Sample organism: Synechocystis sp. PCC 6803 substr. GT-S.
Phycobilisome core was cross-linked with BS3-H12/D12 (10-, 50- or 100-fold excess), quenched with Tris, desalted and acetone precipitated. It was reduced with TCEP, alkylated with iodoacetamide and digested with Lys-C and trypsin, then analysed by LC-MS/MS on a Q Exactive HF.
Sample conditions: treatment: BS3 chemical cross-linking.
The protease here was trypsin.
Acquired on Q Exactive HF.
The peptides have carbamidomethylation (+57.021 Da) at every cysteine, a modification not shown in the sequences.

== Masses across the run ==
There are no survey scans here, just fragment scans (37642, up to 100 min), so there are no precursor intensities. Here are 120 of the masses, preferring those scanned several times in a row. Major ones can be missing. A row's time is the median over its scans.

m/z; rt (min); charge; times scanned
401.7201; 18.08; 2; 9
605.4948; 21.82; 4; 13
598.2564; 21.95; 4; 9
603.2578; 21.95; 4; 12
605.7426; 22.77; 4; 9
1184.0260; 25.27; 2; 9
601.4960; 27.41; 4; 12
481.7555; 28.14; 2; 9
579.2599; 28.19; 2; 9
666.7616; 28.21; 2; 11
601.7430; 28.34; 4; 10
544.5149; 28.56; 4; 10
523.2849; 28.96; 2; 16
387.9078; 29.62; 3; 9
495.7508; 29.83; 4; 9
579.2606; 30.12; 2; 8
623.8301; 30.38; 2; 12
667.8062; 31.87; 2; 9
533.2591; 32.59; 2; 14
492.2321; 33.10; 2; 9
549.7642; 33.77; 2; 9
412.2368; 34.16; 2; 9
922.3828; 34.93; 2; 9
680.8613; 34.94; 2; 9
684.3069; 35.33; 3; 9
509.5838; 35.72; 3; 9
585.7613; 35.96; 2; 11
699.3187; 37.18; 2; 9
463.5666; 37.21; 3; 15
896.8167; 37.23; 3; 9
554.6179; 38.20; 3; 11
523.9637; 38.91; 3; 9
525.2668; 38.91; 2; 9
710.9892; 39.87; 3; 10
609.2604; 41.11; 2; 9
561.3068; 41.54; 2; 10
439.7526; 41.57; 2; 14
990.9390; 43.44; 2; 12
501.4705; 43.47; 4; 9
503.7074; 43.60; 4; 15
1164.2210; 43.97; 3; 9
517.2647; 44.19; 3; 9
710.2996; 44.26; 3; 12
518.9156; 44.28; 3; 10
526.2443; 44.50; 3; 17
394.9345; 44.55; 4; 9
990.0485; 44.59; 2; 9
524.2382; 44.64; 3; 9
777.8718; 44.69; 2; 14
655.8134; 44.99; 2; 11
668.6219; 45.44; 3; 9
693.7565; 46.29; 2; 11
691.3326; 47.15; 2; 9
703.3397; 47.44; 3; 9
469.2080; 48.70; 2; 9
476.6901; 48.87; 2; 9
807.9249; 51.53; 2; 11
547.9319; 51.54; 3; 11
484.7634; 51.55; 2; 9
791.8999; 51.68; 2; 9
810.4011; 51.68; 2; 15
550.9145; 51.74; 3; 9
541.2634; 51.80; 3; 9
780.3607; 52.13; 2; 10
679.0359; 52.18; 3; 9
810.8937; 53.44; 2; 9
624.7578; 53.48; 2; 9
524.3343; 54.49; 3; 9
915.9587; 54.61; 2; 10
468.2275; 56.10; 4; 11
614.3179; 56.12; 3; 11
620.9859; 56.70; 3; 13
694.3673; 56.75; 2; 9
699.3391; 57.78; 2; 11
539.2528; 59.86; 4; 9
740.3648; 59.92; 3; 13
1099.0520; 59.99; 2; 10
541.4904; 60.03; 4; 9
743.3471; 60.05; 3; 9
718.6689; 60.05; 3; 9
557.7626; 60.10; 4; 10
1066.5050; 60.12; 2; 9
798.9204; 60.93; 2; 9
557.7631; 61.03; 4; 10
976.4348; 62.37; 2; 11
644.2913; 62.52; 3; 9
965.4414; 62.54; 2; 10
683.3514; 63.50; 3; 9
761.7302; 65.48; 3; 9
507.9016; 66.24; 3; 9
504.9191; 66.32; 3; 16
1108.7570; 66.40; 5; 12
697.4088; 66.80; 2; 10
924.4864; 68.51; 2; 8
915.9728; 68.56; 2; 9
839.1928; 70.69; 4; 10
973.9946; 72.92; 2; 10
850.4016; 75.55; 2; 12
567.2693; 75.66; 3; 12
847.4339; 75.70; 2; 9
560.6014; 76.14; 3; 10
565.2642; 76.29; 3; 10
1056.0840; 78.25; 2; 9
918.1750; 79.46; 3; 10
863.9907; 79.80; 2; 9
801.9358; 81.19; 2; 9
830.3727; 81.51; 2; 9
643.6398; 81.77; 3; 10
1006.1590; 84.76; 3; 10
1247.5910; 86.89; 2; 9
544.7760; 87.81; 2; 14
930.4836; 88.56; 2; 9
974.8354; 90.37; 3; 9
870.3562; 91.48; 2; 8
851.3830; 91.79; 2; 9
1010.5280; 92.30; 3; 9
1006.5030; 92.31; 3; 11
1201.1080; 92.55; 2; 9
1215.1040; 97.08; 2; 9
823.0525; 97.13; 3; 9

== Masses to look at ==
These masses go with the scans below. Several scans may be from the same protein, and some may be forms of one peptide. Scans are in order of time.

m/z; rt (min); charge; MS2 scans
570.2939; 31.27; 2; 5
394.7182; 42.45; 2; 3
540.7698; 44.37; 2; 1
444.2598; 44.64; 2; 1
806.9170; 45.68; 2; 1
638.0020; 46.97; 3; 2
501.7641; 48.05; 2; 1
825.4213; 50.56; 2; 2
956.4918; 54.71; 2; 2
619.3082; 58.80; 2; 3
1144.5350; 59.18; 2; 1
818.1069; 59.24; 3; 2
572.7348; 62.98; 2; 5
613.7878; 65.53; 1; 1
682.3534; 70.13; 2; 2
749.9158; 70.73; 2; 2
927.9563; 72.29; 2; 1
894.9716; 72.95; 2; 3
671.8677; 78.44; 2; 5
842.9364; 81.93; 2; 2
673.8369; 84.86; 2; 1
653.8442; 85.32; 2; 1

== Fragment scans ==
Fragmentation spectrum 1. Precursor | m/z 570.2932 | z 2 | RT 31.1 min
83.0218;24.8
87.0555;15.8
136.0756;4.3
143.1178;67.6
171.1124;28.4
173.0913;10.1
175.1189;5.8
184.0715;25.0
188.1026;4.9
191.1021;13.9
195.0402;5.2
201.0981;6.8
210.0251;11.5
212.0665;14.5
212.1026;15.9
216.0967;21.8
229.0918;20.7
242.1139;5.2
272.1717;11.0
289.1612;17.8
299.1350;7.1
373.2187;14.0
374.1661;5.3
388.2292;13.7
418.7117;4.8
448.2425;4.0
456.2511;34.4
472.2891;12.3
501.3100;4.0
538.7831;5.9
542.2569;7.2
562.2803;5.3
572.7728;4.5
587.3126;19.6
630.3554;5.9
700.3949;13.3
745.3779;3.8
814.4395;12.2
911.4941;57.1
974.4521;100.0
Hits:
  NNPNLDVTPR | near certain
Protein: Glycogen phosphorylase (glgP, P73511)
Marked peaks: 175.1189 (y1); 272.1717 (y2); 373.2187 (y3); 472.2891 (y4); 587.3126 (y5); 700.3949 (y6); 814.4395 (y7); 911.4941 (y8); 456.2511 (y8++); 229.0918 (b2); 212.0665 (b2-NH3); 87.0555 (a1); 201.0981 (a2)

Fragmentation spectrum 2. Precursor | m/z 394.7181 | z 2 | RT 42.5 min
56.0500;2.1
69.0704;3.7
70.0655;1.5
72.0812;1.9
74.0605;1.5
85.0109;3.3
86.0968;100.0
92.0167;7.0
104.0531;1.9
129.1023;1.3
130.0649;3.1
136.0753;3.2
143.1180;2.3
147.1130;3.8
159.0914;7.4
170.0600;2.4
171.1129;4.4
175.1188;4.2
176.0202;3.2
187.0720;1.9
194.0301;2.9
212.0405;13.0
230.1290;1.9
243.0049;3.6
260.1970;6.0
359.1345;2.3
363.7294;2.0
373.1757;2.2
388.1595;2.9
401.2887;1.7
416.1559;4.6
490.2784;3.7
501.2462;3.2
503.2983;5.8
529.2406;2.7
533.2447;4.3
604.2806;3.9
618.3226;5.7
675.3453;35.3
Hits:
  IGDGWIK | toss-up
  IGDGWLK | toss-up
Protein: Glycogen phosphorylase (glgP, P73511)
Marked peaks (best match): 147.1130 (y1); 260.1970 (y2); 503.2983 (y4); 618.3226 (y5); 675.3453 (y6); 171.1129 (b2); 529.2406 (b5); 129.1023 (y1-H2O); 143.1180 (a2); 501.2462 (a5); 359.1345 (internal-DGW); 416.1559 (internal-GDGW); 86.0968 (L/I immonium); 159.0914 (W immonium)

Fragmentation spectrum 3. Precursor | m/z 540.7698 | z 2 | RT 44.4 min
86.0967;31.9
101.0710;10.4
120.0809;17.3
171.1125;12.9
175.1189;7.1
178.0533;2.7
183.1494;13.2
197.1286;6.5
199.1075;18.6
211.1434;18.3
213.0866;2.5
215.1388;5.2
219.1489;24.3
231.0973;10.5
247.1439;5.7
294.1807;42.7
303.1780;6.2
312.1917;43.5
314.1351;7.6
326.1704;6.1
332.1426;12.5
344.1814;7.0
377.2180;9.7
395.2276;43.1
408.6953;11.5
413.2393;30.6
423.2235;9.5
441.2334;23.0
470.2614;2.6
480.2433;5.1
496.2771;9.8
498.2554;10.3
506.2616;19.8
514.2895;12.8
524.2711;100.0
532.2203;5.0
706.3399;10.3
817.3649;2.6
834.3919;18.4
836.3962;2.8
Hits: none found

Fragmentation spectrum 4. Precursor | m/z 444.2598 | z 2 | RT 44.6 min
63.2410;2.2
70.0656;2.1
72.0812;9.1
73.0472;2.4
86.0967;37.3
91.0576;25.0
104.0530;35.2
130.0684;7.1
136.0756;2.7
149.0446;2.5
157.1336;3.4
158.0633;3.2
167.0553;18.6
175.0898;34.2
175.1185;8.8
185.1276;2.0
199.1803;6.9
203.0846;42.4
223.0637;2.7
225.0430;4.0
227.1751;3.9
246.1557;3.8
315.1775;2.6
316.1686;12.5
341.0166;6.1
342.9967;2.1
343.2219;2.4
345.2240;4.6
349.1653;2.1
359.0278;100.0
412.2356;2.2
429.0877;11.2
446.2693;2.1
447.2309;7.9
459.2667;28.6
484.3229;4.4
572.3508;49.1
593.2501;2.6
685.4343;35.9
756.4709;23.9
Hits:
  MAILNVAR | near certain
Protein: Glycogen phosphorylase (glgP, P73511)
Marked peaks: 175.1185 (y1); 246.1557 (y2); 345.2240 (y3); 459.2667 (y4); 572.3508 (y5); 685.4343 (y6); 343.2219 (y6++); 756.4709 (y7); 203.0846 (b2); 316.1686 (b3); 175.0898 (a2); 157.1336 (internal-AI-CO); 185.1276 (internal-AI); 199.1803 (internal-IL-CO); 227.1751 (internal-IL); 72.0812 (V immonium); 86.0967 (L/I immonium); 104.0530 (M immonium)

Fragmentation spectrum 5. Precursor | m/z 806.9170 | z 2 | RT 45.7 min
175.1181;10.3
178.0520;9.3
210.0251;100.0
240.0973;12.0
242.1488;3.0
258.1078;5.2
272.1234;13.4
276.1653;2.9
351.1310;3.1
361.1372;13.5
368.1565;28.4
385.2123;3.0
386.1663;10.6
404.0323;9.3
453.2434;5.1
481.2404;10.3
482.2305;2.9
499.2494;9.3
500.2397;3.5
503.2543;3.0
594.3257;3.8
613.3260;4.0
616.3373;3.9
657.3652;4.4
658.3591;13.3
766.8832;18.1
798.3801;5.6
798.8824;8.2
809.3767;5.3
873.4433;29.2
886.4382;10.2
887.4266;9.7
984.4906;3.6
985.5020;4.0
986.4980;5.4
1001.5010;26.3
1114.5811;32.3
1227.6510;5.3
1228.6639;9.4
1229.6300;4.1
Hits:
  EQQILQGAELEAQR | near certain
Protein: Slr0848 protein (slr0848, Q55436)
Marked peaks: 175.1181 (y1); 503.2543 (y4); 616.3373 (y5); 873.4433 (y8); 1001.5010 (y9); 1114.5811 (y10); 1227.6510 (y11); 258.1078 (b2); 386.1663 (b3); 499.2494 (b4); 240.0973 (b2-H2O); 368.1565 (b3-H2O); 481.2404 (b4-H2O); 594.3257 (b5-H2O); 242.1488 (internal-QI)

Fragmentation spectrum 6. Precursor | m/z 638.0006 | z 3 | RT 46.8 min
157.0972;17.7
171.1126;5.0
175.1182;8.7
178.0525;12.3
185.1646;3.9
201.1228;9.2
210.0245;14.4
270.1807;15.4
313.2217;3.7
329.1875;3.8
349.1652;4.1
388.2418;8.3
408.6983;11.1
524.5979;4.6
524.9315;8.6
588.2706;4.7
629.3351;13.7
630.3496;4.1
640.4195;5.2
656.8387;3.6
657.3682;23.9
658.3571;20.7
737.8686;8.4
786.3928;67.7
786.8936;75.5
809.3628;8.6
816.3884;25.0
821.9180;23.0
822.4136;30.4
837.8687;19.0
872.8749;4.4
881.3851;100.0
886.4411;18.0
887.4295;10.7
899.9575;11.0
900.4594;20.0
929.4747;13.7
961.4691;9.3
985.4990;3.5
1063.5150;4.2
Hits:
  LINSVADVVNNDPTIGDR | very likely
Protein: Glycogen phosphorylase (glgP, P73511)
Marked peaks: 175.1182 (y1); 658.3571 (y6); 887.4295 (y8); 786.3928 (y15++); 524.5979 (y15+++); 899.9575 (y17++); 524.9315 (y15+++ 13C); 786.8936 (y15++ 13C); 900.4594 (y17++ 13C)

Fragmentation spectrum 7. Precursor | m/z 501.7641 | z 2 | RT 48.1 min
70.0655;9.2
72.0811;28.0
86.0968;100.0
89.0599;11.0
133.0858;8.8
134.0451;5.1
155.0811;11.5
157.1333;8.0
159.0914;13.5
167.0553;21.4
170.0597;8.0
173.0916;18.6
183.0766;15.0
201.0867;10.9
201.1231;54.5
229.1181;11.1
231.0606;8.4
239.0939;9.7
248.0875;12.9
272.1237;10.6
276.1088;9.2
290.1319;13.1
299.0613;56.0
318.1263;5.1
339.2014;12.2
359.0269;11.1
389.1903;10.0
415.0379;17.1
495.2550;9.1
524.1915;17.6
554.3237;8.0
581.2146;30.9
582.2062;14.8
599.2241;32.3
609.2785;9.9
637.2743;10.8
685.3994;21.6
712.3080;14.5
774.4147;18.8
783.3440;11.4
Hits:
  WMVLSNPR | toss-up
Protein: Glycogen phosphorylase (glgP, P73511), if the peptide is right
Marked peaks: 685.3994 (y6); 318.1263 (b2); 290.1319 (a2); 70.0655 (P immonium); 72.0811 (V immonium); 86.0968 (L/I immonium); 159.0914 (W immonium)

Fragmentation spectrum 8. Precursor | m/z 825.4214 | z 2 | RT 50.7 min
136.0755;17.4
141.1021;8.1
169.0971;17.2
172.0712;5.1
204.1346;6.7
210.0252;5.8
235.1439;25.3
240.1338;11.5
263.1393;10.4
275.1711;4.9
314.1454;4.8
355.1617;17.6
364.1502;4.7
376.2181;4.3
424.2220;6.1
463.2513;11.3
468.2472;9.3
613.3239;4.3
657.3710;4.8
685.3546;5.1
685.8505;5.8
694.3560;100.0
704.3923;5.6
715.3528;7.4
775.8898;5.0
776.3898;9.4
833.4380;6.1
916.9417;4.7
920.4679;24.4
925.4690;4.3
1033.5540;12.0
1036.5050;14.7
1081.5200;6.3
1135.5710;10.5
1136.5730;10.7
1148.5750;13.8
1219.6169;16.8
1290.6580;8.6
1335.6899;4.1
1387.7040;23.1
Hits:
  VYPAADLSEQISTAGK | near certain
Protein: Glycogen phosphorylase (glgP, P73511)
Marked peaks: 204.1346 (y2); 275.1711 (y3); 376.2181 (y4); 463.2513 (y5); 704.3923 (y7); 833.4380 (y8); 920.4679 (y9); 1033.5540 (y10); 1148.5750 (y11); 1219.6169 (y12); 1290.6580 (y13); 1387.7040 (y14); 694.3560 (y14++); 775.8898 (y15++); 263.1393 (b2); 685.3546 (y14-H2O++); 685.8505 (y14-NH3++); 235.1439 (a2); 141.1021 (internal-PA-CO); 169.0971 (internal-PA); 240.1338 (internal-PAA); 355.1617 (internal-PAAD); 468.2472 (internal-PAADL); 136.0755 (Y immonium); 776.3898 (y15++ 13C)

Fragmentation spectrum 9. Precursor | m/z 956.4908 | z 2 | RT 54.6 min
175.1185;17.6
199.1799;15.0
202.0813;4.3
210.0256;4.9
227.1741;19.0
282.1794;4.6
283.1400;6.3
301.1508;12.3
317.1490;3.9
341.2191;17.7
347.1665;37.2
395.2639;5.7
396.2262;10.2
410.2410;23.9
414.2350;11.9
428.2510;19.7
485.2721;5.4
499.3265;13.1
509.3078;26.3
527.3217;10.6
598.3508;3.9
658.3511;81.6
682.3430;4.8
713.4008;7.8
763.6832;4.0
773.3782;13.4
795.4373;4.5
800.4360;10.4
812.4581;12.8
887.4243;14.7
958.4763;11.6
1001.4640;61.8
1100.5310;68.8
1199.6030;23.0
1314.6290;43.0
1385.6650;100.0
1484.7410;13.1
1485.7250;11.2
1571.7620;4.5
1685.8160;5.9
The same neutral mass as scan 6, in a different charge state, but 8 min later. Shared peaks include that scan's y1, y6 and y8.
Hits:
  LINSVADVVNNDPTIGDR | near certain
Protein: Glycogen phosphorylase (glgP, P73511)
Marked peaks: 175.1185 (y1); 347.1665 (y3); 658.3511 (y6); 773.3782 (y7); 887.4243 (y8); 1001.4640 (y9); 1100.5310 (y10); 1199.6030 (y11); 1314.6290 (y12); 1385.6650 (y13); 1484.7410 (y14); 1571.7620 (y15); 1685.8160 (y16); 227.1741 (b2); 341.2191 (b3); 428.2510 (b4); 527.3217 (b5); 598.3508 (b6); 812.4581 (b8); 410.2410 (b4-H2O); 509.3078 (b5-H2O); 199.1799 (a2); 499.3265 (a5); 202.0813 (internal-NS); 283.1400 (internal-NSV-H2O); 301.1508 (internal-NSV); 414.2350 (internal-INSV)

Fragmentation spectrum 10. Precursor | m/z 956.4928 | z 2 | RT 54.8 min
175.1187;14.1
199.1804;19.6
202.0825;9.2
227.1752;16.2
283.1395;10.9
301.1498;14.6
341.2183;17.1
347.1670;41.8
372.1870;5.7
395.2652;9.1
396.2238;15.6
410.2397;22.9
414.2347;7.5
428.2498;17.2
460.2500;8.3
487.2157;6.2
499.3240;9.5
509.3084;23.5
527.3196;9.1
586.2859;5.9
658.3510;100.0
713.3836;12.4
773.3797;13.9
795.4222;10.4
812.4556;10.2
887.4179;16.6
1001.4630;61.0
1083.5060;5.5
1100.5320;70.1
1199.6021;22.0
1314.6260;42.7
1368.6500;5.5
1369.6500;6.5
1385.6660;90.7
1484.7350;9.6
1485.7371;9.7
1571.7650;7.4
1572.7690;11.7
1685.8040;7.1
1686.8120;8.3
Same precursor as scan 9 and at about the same time. Shared peaks include that scan's y9, y10, y11, y12, y13, y14, y15 and y16.
Hits:
  LINSVADVVNNDPTIGDR | near certain
Protein: Glycogen phosphorylase (glgP, P73511)
Marked peaks: 175.1187 (y1); 347.1670 (y3); 460.2500 (y4); 658.3510 (y6); 773.3797 (y7); 887.4179 (y8); 1001.4630 (y9); 1100.5320 (y10); 1199.6021 (y11); 1314.6260 (y12); 1385.6660 (y13); 1484.7350 (y14); 1571.7650 (y15); 1685.8040 (y16); 227.1752 (b2); 341.2183 (b3); 428.2498 (b4); 527.3196 (b5); 713.3836 (b7); 812.4556 (b8); 1083.5060 (y10-NH3); 1368.6500 (y13-NH3); 410.2397 (b4-H2O); 509.3084 (b5-H2O); 795.4222 (b8-NH3); 199.1804 (a2); 499.3240 (a5); 202.0825 (internal-NS); 283.1395 (internal-NSV-H2O); 301.1498 (internal-NSV); 372.1870 (internal-NSVA); 414.2347 (internal-INSV); 1369.6500 (y13-NH3 13C); 1485.7371 (y14 13C); 1572.7690 (y15 13C); 1686.8120 (y16 13C)

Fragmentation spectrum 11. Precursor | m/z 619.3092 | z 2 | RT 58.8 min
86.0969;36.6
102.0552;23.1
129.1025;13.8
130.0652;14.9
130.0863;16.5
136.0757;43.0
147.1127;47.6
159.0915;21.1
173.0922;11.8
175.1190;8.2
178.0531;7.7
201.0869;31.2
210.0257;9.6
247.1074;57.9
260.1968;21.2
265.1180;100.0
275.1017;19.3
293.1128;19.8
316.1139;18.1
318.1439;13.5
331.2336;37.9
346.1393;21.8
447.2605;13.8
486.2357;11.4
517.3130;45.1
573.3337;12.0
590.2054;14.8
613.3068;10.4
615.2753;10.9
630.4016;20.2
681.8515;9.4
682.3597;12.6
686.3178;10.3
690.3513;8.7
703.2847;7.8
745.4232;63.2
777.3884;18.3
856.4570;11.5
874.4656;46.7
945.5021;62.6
Hits:
  EYAEDIWAIK | near certain
Protein: Glycogen phosphorylase (glgP, P73511)
Marked peaks: 147.1127 (y1); 260.1968 (y2); 331.2336 (y3); 517.3130 (y4); 630.4016 (y5); 745.4232 (y6); 874.4656 (y7); 945.5021 (y8); 293.1128 (b2); 129.1025 (y1-H2O); 130.0863 (y1-NH3); 856.4570 (y7-H2O); 275.1017 (b2-H2O); 346.1393 (b3-H2O); 590.2054 (b5-H2O); 102.0552 (a1); 265.1180 (a2); 173.0922 (internal-AE-CO); 201.0869 (internal-AE); 316.1139 (internal-AED); 486.2357 (internal-DIWA); 86.0969 (L/I immonium); 136.0757 (Y immonium); 159.0915 (W immonium)

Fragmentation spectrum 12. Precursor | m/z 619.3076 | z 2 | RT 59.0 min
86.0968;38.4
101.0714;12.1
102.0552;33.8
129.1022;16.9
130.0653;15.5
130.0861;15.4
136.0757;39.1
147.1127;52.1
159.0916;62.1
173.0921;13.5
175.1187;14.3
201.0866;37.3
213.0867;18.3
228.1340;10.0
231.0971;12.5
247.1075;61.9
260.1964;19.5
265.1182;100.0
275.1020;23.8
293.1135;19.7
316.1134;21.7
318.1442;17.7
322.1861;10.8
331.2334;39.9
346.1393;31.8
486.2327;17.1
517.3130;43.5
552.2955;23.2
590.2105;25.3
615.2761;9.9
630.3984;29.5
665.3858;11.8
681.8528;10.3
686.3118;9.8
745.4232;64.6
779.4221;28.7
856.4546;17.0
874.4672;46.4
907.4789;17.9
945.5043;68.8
Same precursor as scan 11 and at about the same time. Shared peaks include scan 11's y1, y2, y3, y4, y5, y6, y7 and y8.
Hits:
  EYAEDIWAIK | near certain
Protein: Glycogen phosphorylase (glgP, P73511)
Marked peaks: 147.1127 (y1); 260.1964 (y2); 331.2334 (y3); 517.3130 (y4); 630.3984 (y5); 745.4232 (y6); 874.4672 (y7); 945.5043 (y8); 293.1135 (b2); 129.1022 (y1-H2O); 130.0861 (y1-NH3); 856.4546 (y7-H2O); 275.1020 (b2-H2O); 346.1393 (b3-H2O); 590.2105 (b5-H2O); 102.0552 (a1); 265.1182 (a2); 173.0921 (internal-AE-CO); 201.0866 (internal-AE); 316.1134 (internal-AED); 486.2327 (internal-DIWA); 86.0968 (L/I immonium); 136.0757 (Y immonium); 159.0916 (W immonium)

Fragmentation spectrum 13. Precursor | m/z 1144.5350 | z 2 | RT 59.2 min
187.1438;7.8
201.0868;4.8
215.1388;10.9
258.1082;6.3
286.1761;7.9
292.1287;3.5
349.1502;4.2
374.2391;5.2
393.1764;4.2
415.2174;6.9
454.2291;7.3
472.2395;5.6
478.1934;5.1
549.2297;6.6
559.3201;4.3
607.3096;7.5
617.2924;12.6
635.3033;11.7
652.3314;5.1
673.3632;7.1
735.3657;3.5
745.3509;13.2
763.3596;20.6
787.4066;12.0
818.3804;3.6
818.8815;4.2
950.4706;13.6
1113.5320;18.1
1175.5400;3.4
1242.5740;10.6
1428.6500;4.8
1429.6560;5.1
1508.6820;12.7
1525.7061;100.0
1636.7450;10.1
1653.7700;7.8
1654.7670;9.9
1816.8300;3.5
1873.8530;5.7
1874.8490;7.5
Hits:
  TLAEGYQPWEYYNNNANLK | near certain
Protein: Glycogen phosphorylase (glgP, P73511)
Marked peaks: 374.2391 (y3); 559.3201 (y5); 673.3632 (y6); 787.4066 (y7); 950.4706 (y8); 1113.5320 (y9); 1242.5740 (y10); 1428.6500 (y11); 1525.7061 (y12); 1653.7700 (y13); 1816.8300 (y14); 1873.8530 (y15); 215.1388 (b2); 286.1761 (b3); 415.2174 (b4); 472.2395 (b5); 635.3033 (b6); 763.3596 (b7); 1175.5400 (b10); 1508.6820 (y12-NH3); 1636.7450 (y13-NH3); 818.3804 (y13-H2O++); 454.2291 (b5-H2O); 617.2924 (b6-H2O); 745.3509 (b7-H2O); 187.1438 (a2); 607.3096 (a6); 735.3657 (a7); 201.0868 (internal-AE); 258.1082 (internal-AEG); 292.1287 (internal-YQ); 349.1502 (internal-GYQ); 478.1934 (internal-EGYQ); 818.8815 (y13-H2O++ 13C); 1429.6560 (y11 13C); 1654.7670 (y13 13C); 1874.8490 (y15 13C)

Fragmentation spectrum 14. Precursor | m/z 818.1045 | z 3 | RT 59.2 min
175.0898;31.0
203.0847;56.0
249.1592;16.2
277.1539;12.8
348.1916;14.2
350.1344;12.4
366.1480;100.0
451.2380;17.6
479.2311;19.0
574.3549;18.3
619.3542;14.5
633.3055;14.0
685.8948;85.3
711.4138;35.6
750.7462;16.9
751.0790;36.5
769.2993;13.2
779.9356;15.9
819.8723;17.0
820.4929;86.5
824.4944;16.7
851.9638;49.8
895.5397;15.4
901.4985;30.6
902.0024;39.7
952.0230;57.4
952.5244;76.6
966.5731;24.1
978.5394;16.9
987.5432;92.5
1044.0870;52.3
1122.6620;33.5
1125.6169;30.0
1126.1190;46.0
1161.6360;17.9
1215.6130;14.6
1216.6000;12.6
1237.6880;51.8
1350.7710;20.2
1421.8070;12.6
Hits:
  MAYLATVGSHAIN[+0.9840]GVAALHSQLVK | near certain
Protein: Glycogen phosphorylase (glgP, P73511)
Marked peaks: 574.3549 (y5); 711.4138 (y6); 824.4944 (y7); 895.5397 (y8); 966.5731 (y9); 1122.6620 (y11); 1237.6880 (y12); 619.3542 (y12++); 1350.7710 (y13); 1421.8070 (y14); 779.9356 (y15++); 851.9638 (y17++); 901.4985 (y18++); 952.0230 (y19++); 987.5432 (y20++); 1044.0870 (y21++); 1125.6169 (y22++); 750.7462 (y22+++); 203.0847 (b2); 366.1480 (b3); 479.2311 (b4); 1215.6130 (b12); 978.5394 (y20-H2O++); 633.3055 (b6-H2O); 175.0898 (a2); 451.2380 (a4); 249.1592 (internal-YL-CO); 277.1539 (internal-YL); 348.1916 (internal-AYL); 751.0790 (y22+++ 13C); 902.0024 (y18++ 13C); 952.5244 (y19++ 13C); 1126.1190 (y22++ 13C)

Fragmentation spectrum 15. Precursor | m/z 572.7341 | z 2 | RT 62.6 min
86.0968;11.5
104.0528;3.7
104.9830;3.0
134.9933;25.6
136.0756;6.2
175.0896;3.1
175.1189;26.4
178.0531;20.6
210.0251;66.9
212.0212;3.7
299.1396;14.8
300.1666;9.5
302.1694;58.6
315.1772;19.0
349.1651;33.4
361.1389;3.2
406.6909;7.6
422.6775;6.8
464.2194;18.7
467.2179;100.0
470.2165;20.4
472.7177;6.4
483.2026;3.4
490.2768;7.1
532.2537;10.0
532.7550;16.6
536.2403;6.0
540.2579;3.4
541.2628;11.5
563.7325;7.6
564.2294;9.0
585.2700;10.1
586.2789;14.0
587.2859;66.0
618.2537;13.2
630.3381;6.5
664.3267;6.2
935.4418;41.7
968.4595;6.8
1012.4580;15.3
Hits: no peptide assigned

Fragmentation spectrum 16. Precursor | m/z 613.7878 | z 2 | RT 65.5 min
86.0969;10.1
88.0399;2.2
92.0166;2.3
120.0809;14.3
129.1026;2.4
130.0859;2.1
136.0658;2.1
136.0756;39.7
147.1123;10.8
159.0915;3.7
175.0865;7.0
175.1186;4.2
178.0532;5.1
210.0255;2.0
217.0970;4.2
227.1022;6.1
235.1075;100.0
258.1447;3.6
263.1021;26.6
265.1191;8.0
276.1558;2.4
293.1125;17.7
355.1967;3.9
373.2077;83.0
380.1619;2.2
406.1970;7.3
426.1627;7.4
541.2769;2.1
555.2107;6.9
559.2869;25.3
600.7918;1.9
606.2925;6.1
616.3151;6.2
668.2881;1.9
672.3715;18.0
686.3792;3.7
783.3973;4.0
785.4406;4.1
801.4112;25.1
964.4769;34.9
Hits:
  DFYELWPEK | near certain
Protein: Glycogen phosphorylase (glgP, P73511)
Marked peaks: 147.1123 (y1); 276.1558 (y2); 373.2077 (y3); 559.2869 (y4); 672.3715 (y5); 801.4112 (y6); 964.4769 (y7); 263.1021 (b2); 426.1627 (b3); 555.2107 (b4); 668.2881 (b5); 129.1026 (y1-H2O); 130.0859 (y1-NH3); 258.1447 (y2-H2O); 355.1967 (y3-H2O); 541.2769 (y4-H2O); 783.3973 (y6-H2O); 88.0399 (a1); 235.1075 (a2); 227.1022 (internal-PE); 265.1191 (internal-YE-CO); 293.1125 (internal-YE); 406.1970 (internal-YEL); 86.0969 (L/I immonium); 120.0809 (F immonium); 136.0756 (Y immonium); 159.0915 (W immonium)

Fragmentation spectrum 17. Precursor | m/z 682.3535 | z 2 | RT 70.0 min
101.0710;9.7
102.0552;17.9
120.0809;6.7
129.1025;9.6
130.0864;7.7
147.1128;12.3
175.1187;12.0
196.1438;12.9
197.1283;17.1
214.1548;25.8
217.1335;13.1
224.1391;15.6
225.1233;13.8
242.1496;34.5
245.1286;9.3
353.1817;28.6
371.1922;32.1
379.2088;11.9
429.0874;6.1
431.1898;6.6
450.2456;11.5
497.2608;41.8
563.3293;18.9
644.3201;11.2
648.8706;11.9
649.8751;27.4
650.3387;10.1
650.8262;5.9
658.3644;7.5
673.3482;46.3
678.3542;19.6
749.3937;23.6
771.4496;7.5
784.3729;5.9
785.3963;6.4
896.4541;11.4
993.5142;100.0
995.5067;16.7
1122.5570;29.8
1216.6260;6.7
Hits:
  QLEPFADLAGFR | near certain
Protein: Glycogen phosphorylase (glgP, P73511)
Marked peaks: 175.1187 (y1); 379.2088 (y3); 450.2456 (y4); 563.3293 (y5); 678.3542 (y6); 749.3937 (y7); 896.4541 (y8); 993.5142 (y9); 497.2608 (y9++); 1122.5570 (y10); 242.1496 (b2); 371.1922 (b3); 224.1391 (b2-H2O); 225.1233 (b2-NH3); 353.1817 (b3-H2O); 101.0710 (a1); 214.1548 (a2); 673.3482 (precursor-H2O++); 217.1335 (internal-PF-CO); 245.1286 (internal-PF); 431.1898 (internal-PFAD); 102.0552 (E immonium); 120.0809 (F immonium)

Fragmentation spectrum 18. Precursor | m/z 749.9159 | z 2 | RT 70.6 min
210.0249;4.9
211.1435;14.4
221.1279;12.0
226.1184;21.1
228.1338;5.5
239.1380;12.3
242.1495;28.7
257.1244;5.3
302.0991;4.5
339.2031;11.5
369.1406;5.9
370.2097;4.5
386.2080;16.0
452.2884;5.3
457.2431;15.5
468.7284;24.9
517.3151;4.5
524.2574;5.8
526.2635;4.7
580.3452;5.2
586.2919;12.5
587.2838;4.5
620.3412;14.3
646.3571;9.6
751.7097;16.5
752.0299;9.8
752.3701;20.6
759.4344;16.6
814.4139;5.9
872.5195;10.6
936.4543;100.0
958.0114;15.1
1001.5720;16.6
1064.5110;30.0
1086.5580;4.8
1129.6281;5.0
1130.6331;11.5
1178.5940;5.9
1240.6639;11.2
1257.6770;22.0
Hits:
  IQQQEILEAWLK | near certain
Protein: Poly(3-hydroxyalkanoate) polymerase subunit PhaE (phaE, P73389)
Marked peaks: 517.3151 (y4); 646.3571 (y5); 759.4344 (y6); 872.5195 (y7); 1001.5720 (y8); 1129.6281 (y9); 1257.6770 (y10); 242.1495 (b2); 370.2097 (b3); 1240.6639 (y10-NH3); 620.3412 (y10-H2O++)

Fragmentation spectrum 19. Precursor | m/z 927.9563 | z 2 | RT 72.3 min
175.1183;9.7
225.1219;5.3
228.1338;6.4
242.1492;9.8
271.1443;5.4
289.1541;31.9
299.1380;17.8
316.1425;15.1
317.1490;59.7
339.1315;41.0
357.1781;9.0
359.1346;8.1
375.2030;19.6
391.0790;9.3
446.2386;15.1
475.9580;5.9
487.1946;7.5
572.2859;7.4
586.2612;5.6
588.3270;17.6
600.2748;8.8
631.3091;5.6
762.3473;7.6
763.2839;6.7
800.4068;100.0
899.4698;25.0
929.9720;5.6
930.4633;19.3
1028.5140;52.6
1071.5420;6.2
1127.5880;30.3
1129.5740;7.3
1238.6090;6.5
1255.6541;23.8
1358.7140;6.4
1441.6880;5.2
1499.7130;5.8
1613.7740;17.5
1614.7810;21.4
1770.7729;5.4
Hits:
  IQDGWQVEVPDNWLR | near certain
Protein: Alpha-1,4 glucan phosphorylase (glgP, P73546)
Marked peaks: 175.1183 (y1); 588.3270 (y4); 800.4068 (y6); 899.4698 (y7); 1028.5140 (y8); 1127.5880 (y9); 1255.6541 (y10); 1613.7740 (y13); 242.1492 (b2); 357.1781 (b3); 600.2748 (b5); 1238.6090 (y10-NH3); 225.1219 (b2-NH3); 572.2859 (a5); 228.1338 (internal-QV); 359.1346 (internal-DGW); 487.1946 (internal-QDGW); 1614.7810 (y13 13C)

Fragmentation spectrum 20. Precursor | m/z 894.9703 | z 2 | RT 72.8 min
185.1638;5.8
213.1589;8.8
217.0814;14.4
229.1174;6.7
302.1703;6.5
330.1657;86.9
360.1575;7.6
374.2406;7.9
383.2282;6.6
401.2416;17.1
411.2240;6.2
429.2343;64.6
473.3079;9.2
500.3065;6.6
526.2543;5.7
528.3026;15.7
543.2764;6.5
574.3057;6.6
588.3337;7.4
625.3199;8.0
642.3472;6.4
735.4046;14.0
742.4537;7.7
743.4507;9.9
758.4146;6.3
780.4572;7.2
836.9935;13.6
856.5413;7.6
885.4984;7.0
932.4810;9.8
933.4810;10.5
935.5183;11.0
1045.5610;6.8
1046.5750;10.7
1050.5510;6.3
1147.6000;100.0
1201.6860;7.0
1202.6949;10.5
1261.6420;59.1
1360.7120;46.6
Hits:
  TDLVVNPDSLFDVQVK | near certain
Protein: Glycogen phosphorylase (glgP, P73511)
Marked peaks: 374.2406 (y3); 473.3079 (y4); 588.3337 (y5); 735.4046 (y6); 935.5183 (y8); 1050.5510 (y9); 1147.6000 (y10); 574.3057 (y10++); 1261.6420 (y11); 1360.7120 (y12); 217.0814 (b2); 330.1657 (b3); 429.2343 (b4); 528.3026 (b5); 642.3472 (b6); 411.2240 (b4-H2O); 625.3199 (b6-NH3); 302.1703 (a3); 401.2416 (a4); 500.3065 (a5); 185.1638 (internal-LV-CO); 213.1589 (internal-LV); 229.1174 (internal-DL)

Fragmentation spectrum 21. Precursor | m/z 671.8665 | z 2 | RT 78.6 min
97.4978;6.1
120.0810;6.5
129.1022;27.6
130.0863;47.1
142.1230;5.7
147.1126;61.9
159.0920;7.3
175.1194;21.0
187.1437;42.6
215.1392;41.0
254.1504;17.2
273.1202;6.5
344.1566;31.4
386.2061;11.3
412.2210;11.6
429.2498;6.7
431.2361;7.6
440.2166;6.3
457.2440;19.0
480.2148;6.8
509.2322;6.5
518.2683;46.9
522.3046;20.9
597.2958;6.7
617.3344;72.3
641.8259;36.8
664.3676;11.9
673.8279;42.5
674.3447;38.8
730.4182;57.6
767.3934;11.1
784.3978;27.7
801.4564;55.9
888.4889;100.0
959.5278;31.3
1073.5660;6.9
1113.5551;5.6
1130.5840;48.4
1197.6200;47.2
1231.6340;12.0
Hits: not identified
Some peaks fit a peptide that may have been co-isolated: ITGNASAIVSNAAR (2+, m/z 672.86): 175.1194 (y1); 215.1392 (b2); 386.2061 (b4); 431.2361 (y4); 457.2440 (b5); 518.2683 (y5); 617.3344 (y6); 730.4182 (y7); 801.4564 (y8); 888.4889 (y9); 959.5278 (y10); 1073.5660 (y11); 1130.5840 (y12); 1231.6340 (y13)

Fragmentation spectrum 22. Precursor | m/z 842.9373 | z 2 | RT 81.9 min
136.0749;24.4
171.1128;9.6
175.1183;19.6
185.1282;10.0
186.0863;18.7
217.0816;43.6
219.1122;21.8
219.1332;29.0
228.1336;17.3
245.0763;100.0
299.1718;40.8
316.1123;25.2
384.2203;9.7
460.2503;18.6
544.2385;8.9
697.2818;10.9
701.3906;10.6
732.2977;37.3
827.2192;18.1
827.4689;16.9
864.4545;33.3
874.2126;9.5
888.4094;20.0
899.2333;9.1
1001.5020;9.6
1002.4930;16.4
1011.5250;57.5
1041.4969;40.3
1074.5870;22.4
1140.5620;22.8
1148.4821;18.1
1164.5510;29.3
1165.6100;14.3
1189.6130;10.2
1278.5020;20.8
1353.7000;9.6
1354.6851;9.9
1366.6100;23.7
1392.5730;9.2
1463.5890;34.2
Hits:
  AFLDNLFYLQGIDR | near certain
Protein: Alpha-1,4 glucan phosphorylase (glgP, P73546)
Marked peaks: 175.1183 (y1); 460.2503 (y4); 701.3906 (y6); 864.4545 (y7); 1011.5250 (y8); 219.1122 (b2); 544.2385 (b5-NH3); 299.1718 (internal-LQG); 136.0749 (Y immonium)

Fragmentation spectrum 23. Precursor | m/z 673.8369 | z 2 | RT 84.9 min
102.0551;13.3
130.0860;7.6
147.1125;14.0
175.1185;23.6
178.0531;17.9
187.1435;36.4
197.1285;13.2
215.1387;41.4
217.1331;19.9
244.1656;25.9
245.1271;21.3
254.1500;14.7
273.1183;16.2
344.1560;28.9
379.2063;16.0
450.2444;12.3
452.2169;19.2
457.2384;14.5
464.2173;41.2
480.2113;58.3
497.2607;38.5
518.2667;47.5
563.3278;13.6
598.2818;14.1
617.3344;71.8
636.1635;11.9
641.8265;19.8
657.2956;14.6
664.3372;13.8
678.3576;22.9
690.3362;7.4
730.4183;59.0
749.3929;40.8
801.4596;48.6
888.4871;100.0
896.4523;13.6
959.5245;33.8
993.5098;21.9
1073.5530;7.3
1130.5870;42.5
Compared with scan 17, this peptide measures about 17.03 Da lighter. The peaks in common include scan 17's y3, y4, y5, y6, y7, y8, y9 and y9++.
Hits:
  [-17.0265]-QLEPFADLAGFR | very likely
Protein: Glycogen phosphorylase (glgP, P73511)
Marked peaks: 175.1185 (y1); 379.2063 (y3); 450.2444 (y4); 563.3278 (y5); 678.3576 (y6); 749.3929 (y7); 896.4523 (y8); 993.5098 (y9); 497.2607 (y9++); 598.2818 (b5); 197.1285 (a2); 102.0551 (E immonium)
Likely co-fragmented peptide: ITGNASAIVSNAAR (2+, m/z 672.86): 215.1387 (b2); 457.2384 (b5); 518.2667 (y5); 617.3344 (y6); 730.4183 (y7); 801.4596 (y8); 888.4871 (y9); 959.5245 (y10); 1130.5870 (y12)

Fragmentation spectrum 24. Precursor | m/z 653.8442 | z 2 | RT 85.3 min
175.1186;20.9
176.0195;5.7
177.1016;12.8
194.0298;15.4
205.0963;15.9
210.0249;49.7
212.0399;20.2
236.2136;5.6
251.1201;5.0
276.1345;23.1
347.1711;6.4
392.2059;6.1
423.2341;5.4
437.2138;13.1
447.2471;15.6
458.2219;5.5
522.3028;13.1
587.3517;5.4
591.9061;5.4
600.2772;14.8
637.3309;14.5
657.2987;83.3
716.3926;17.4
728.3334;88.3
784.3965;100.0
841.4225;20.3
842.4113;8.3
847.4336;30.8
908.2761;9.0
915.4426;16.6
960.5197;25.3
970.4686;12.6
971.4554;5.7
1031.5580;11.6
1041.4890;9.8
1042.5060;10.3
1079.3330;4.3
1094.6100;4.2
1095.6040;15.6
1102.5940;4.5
Hits:
  GFAALMEDLLAR | near certain
Protein: Poly(3-hydroxyalkanoate) polymerase subunit PhaE (phaE, P73389)
Marked peaks: 175.1186 (y1); 587.3517 (y5); 716.3926 (y6); 847.4336 (y7); 960.5197 (y8); 1031.5580 (y9); 1102.5940 (y10); 205.0963 (b2); 276.1345 (b3); 347.1711 (b4); 177.1016 (a2)

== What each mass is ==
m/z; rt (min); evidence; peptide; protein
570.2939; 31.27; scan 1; NNPNLDVTPR; glgP
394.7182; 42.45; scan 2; IGDGWIK (I or L uncertain); glgP
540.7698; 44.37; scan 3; unknown; -
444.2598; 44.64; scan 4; MAILNVAR; glgP
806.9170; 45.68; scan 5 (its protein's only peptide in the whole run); EQQILQGAELEAQR; Slr0848 protein (Q55436) (rests on one peptide)
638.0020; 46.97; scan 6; LINSVADVVNNDPTIGDR; glgP
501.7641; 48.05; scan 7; WMVLSNPR (uncertain); glgP, if the peptide is right
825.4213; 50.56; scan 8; VYPAADLSEQISTAGK; glgP
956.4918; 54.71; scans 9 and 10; LINSVADVVNNDPTIGDR; glgP
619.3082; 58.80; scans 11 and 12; EYAEDIWAIK; glgP
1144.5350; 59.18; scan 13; TLAEGYQPWEYYNNNANLK; glgP
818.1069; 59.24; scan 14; MAYLATVGSHAIN[+0.9840]GVAALHSQLVK; glgP
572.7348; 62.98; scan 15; unknown; -
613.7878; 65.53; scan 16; DFYELWPEK; glgP
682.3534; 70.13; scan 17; QLEPFADLAGFR; glgP
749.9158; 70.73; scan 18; IQQQEILEAWLK; phaE
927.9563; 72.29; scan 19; IQDGWQVEVPDNWLR; glgP
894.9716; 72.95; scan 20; TDLVVNPDSLFDVQVK; glgP
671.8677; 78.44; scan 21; unknown; -
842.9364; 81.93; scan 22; AFLDNLFYLQGIDR; glgP
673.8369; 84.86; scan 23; [-17.0265]-QLEPFADLAGFR; glgP
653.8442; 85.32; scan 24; GFAALMEDLLAR; phaE

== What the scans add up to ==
- Scans 1, 2, 4, 6, 8, 9, 10, 11, 12, 13, 14, 16, 17, 20 and 23: 11 peptides of Glycogen phosphorylase (glgP, P73511). These scans cover residues 440-463, 469-477, 506-512, 519-530, 552-567, 591-600, 621-638, 655-670, 720-738, 799-806 and 818-827 of its 849 residues. Scan 7 may belong here too.
- Scans 18 and 24: 2 peptides of Poly(3-hydroxyalkanoate) polymerase subunit PhaE (phaE, P73389). These scans cover residues 219-230 and 280-291 of its 330 residues.
- Scans 19 and 22: 2 peptides of Alpha-1,4 glucan phosphorylase (glgP, P73546). These scans cover residues 44-57 and 184-198 of its 855 residues.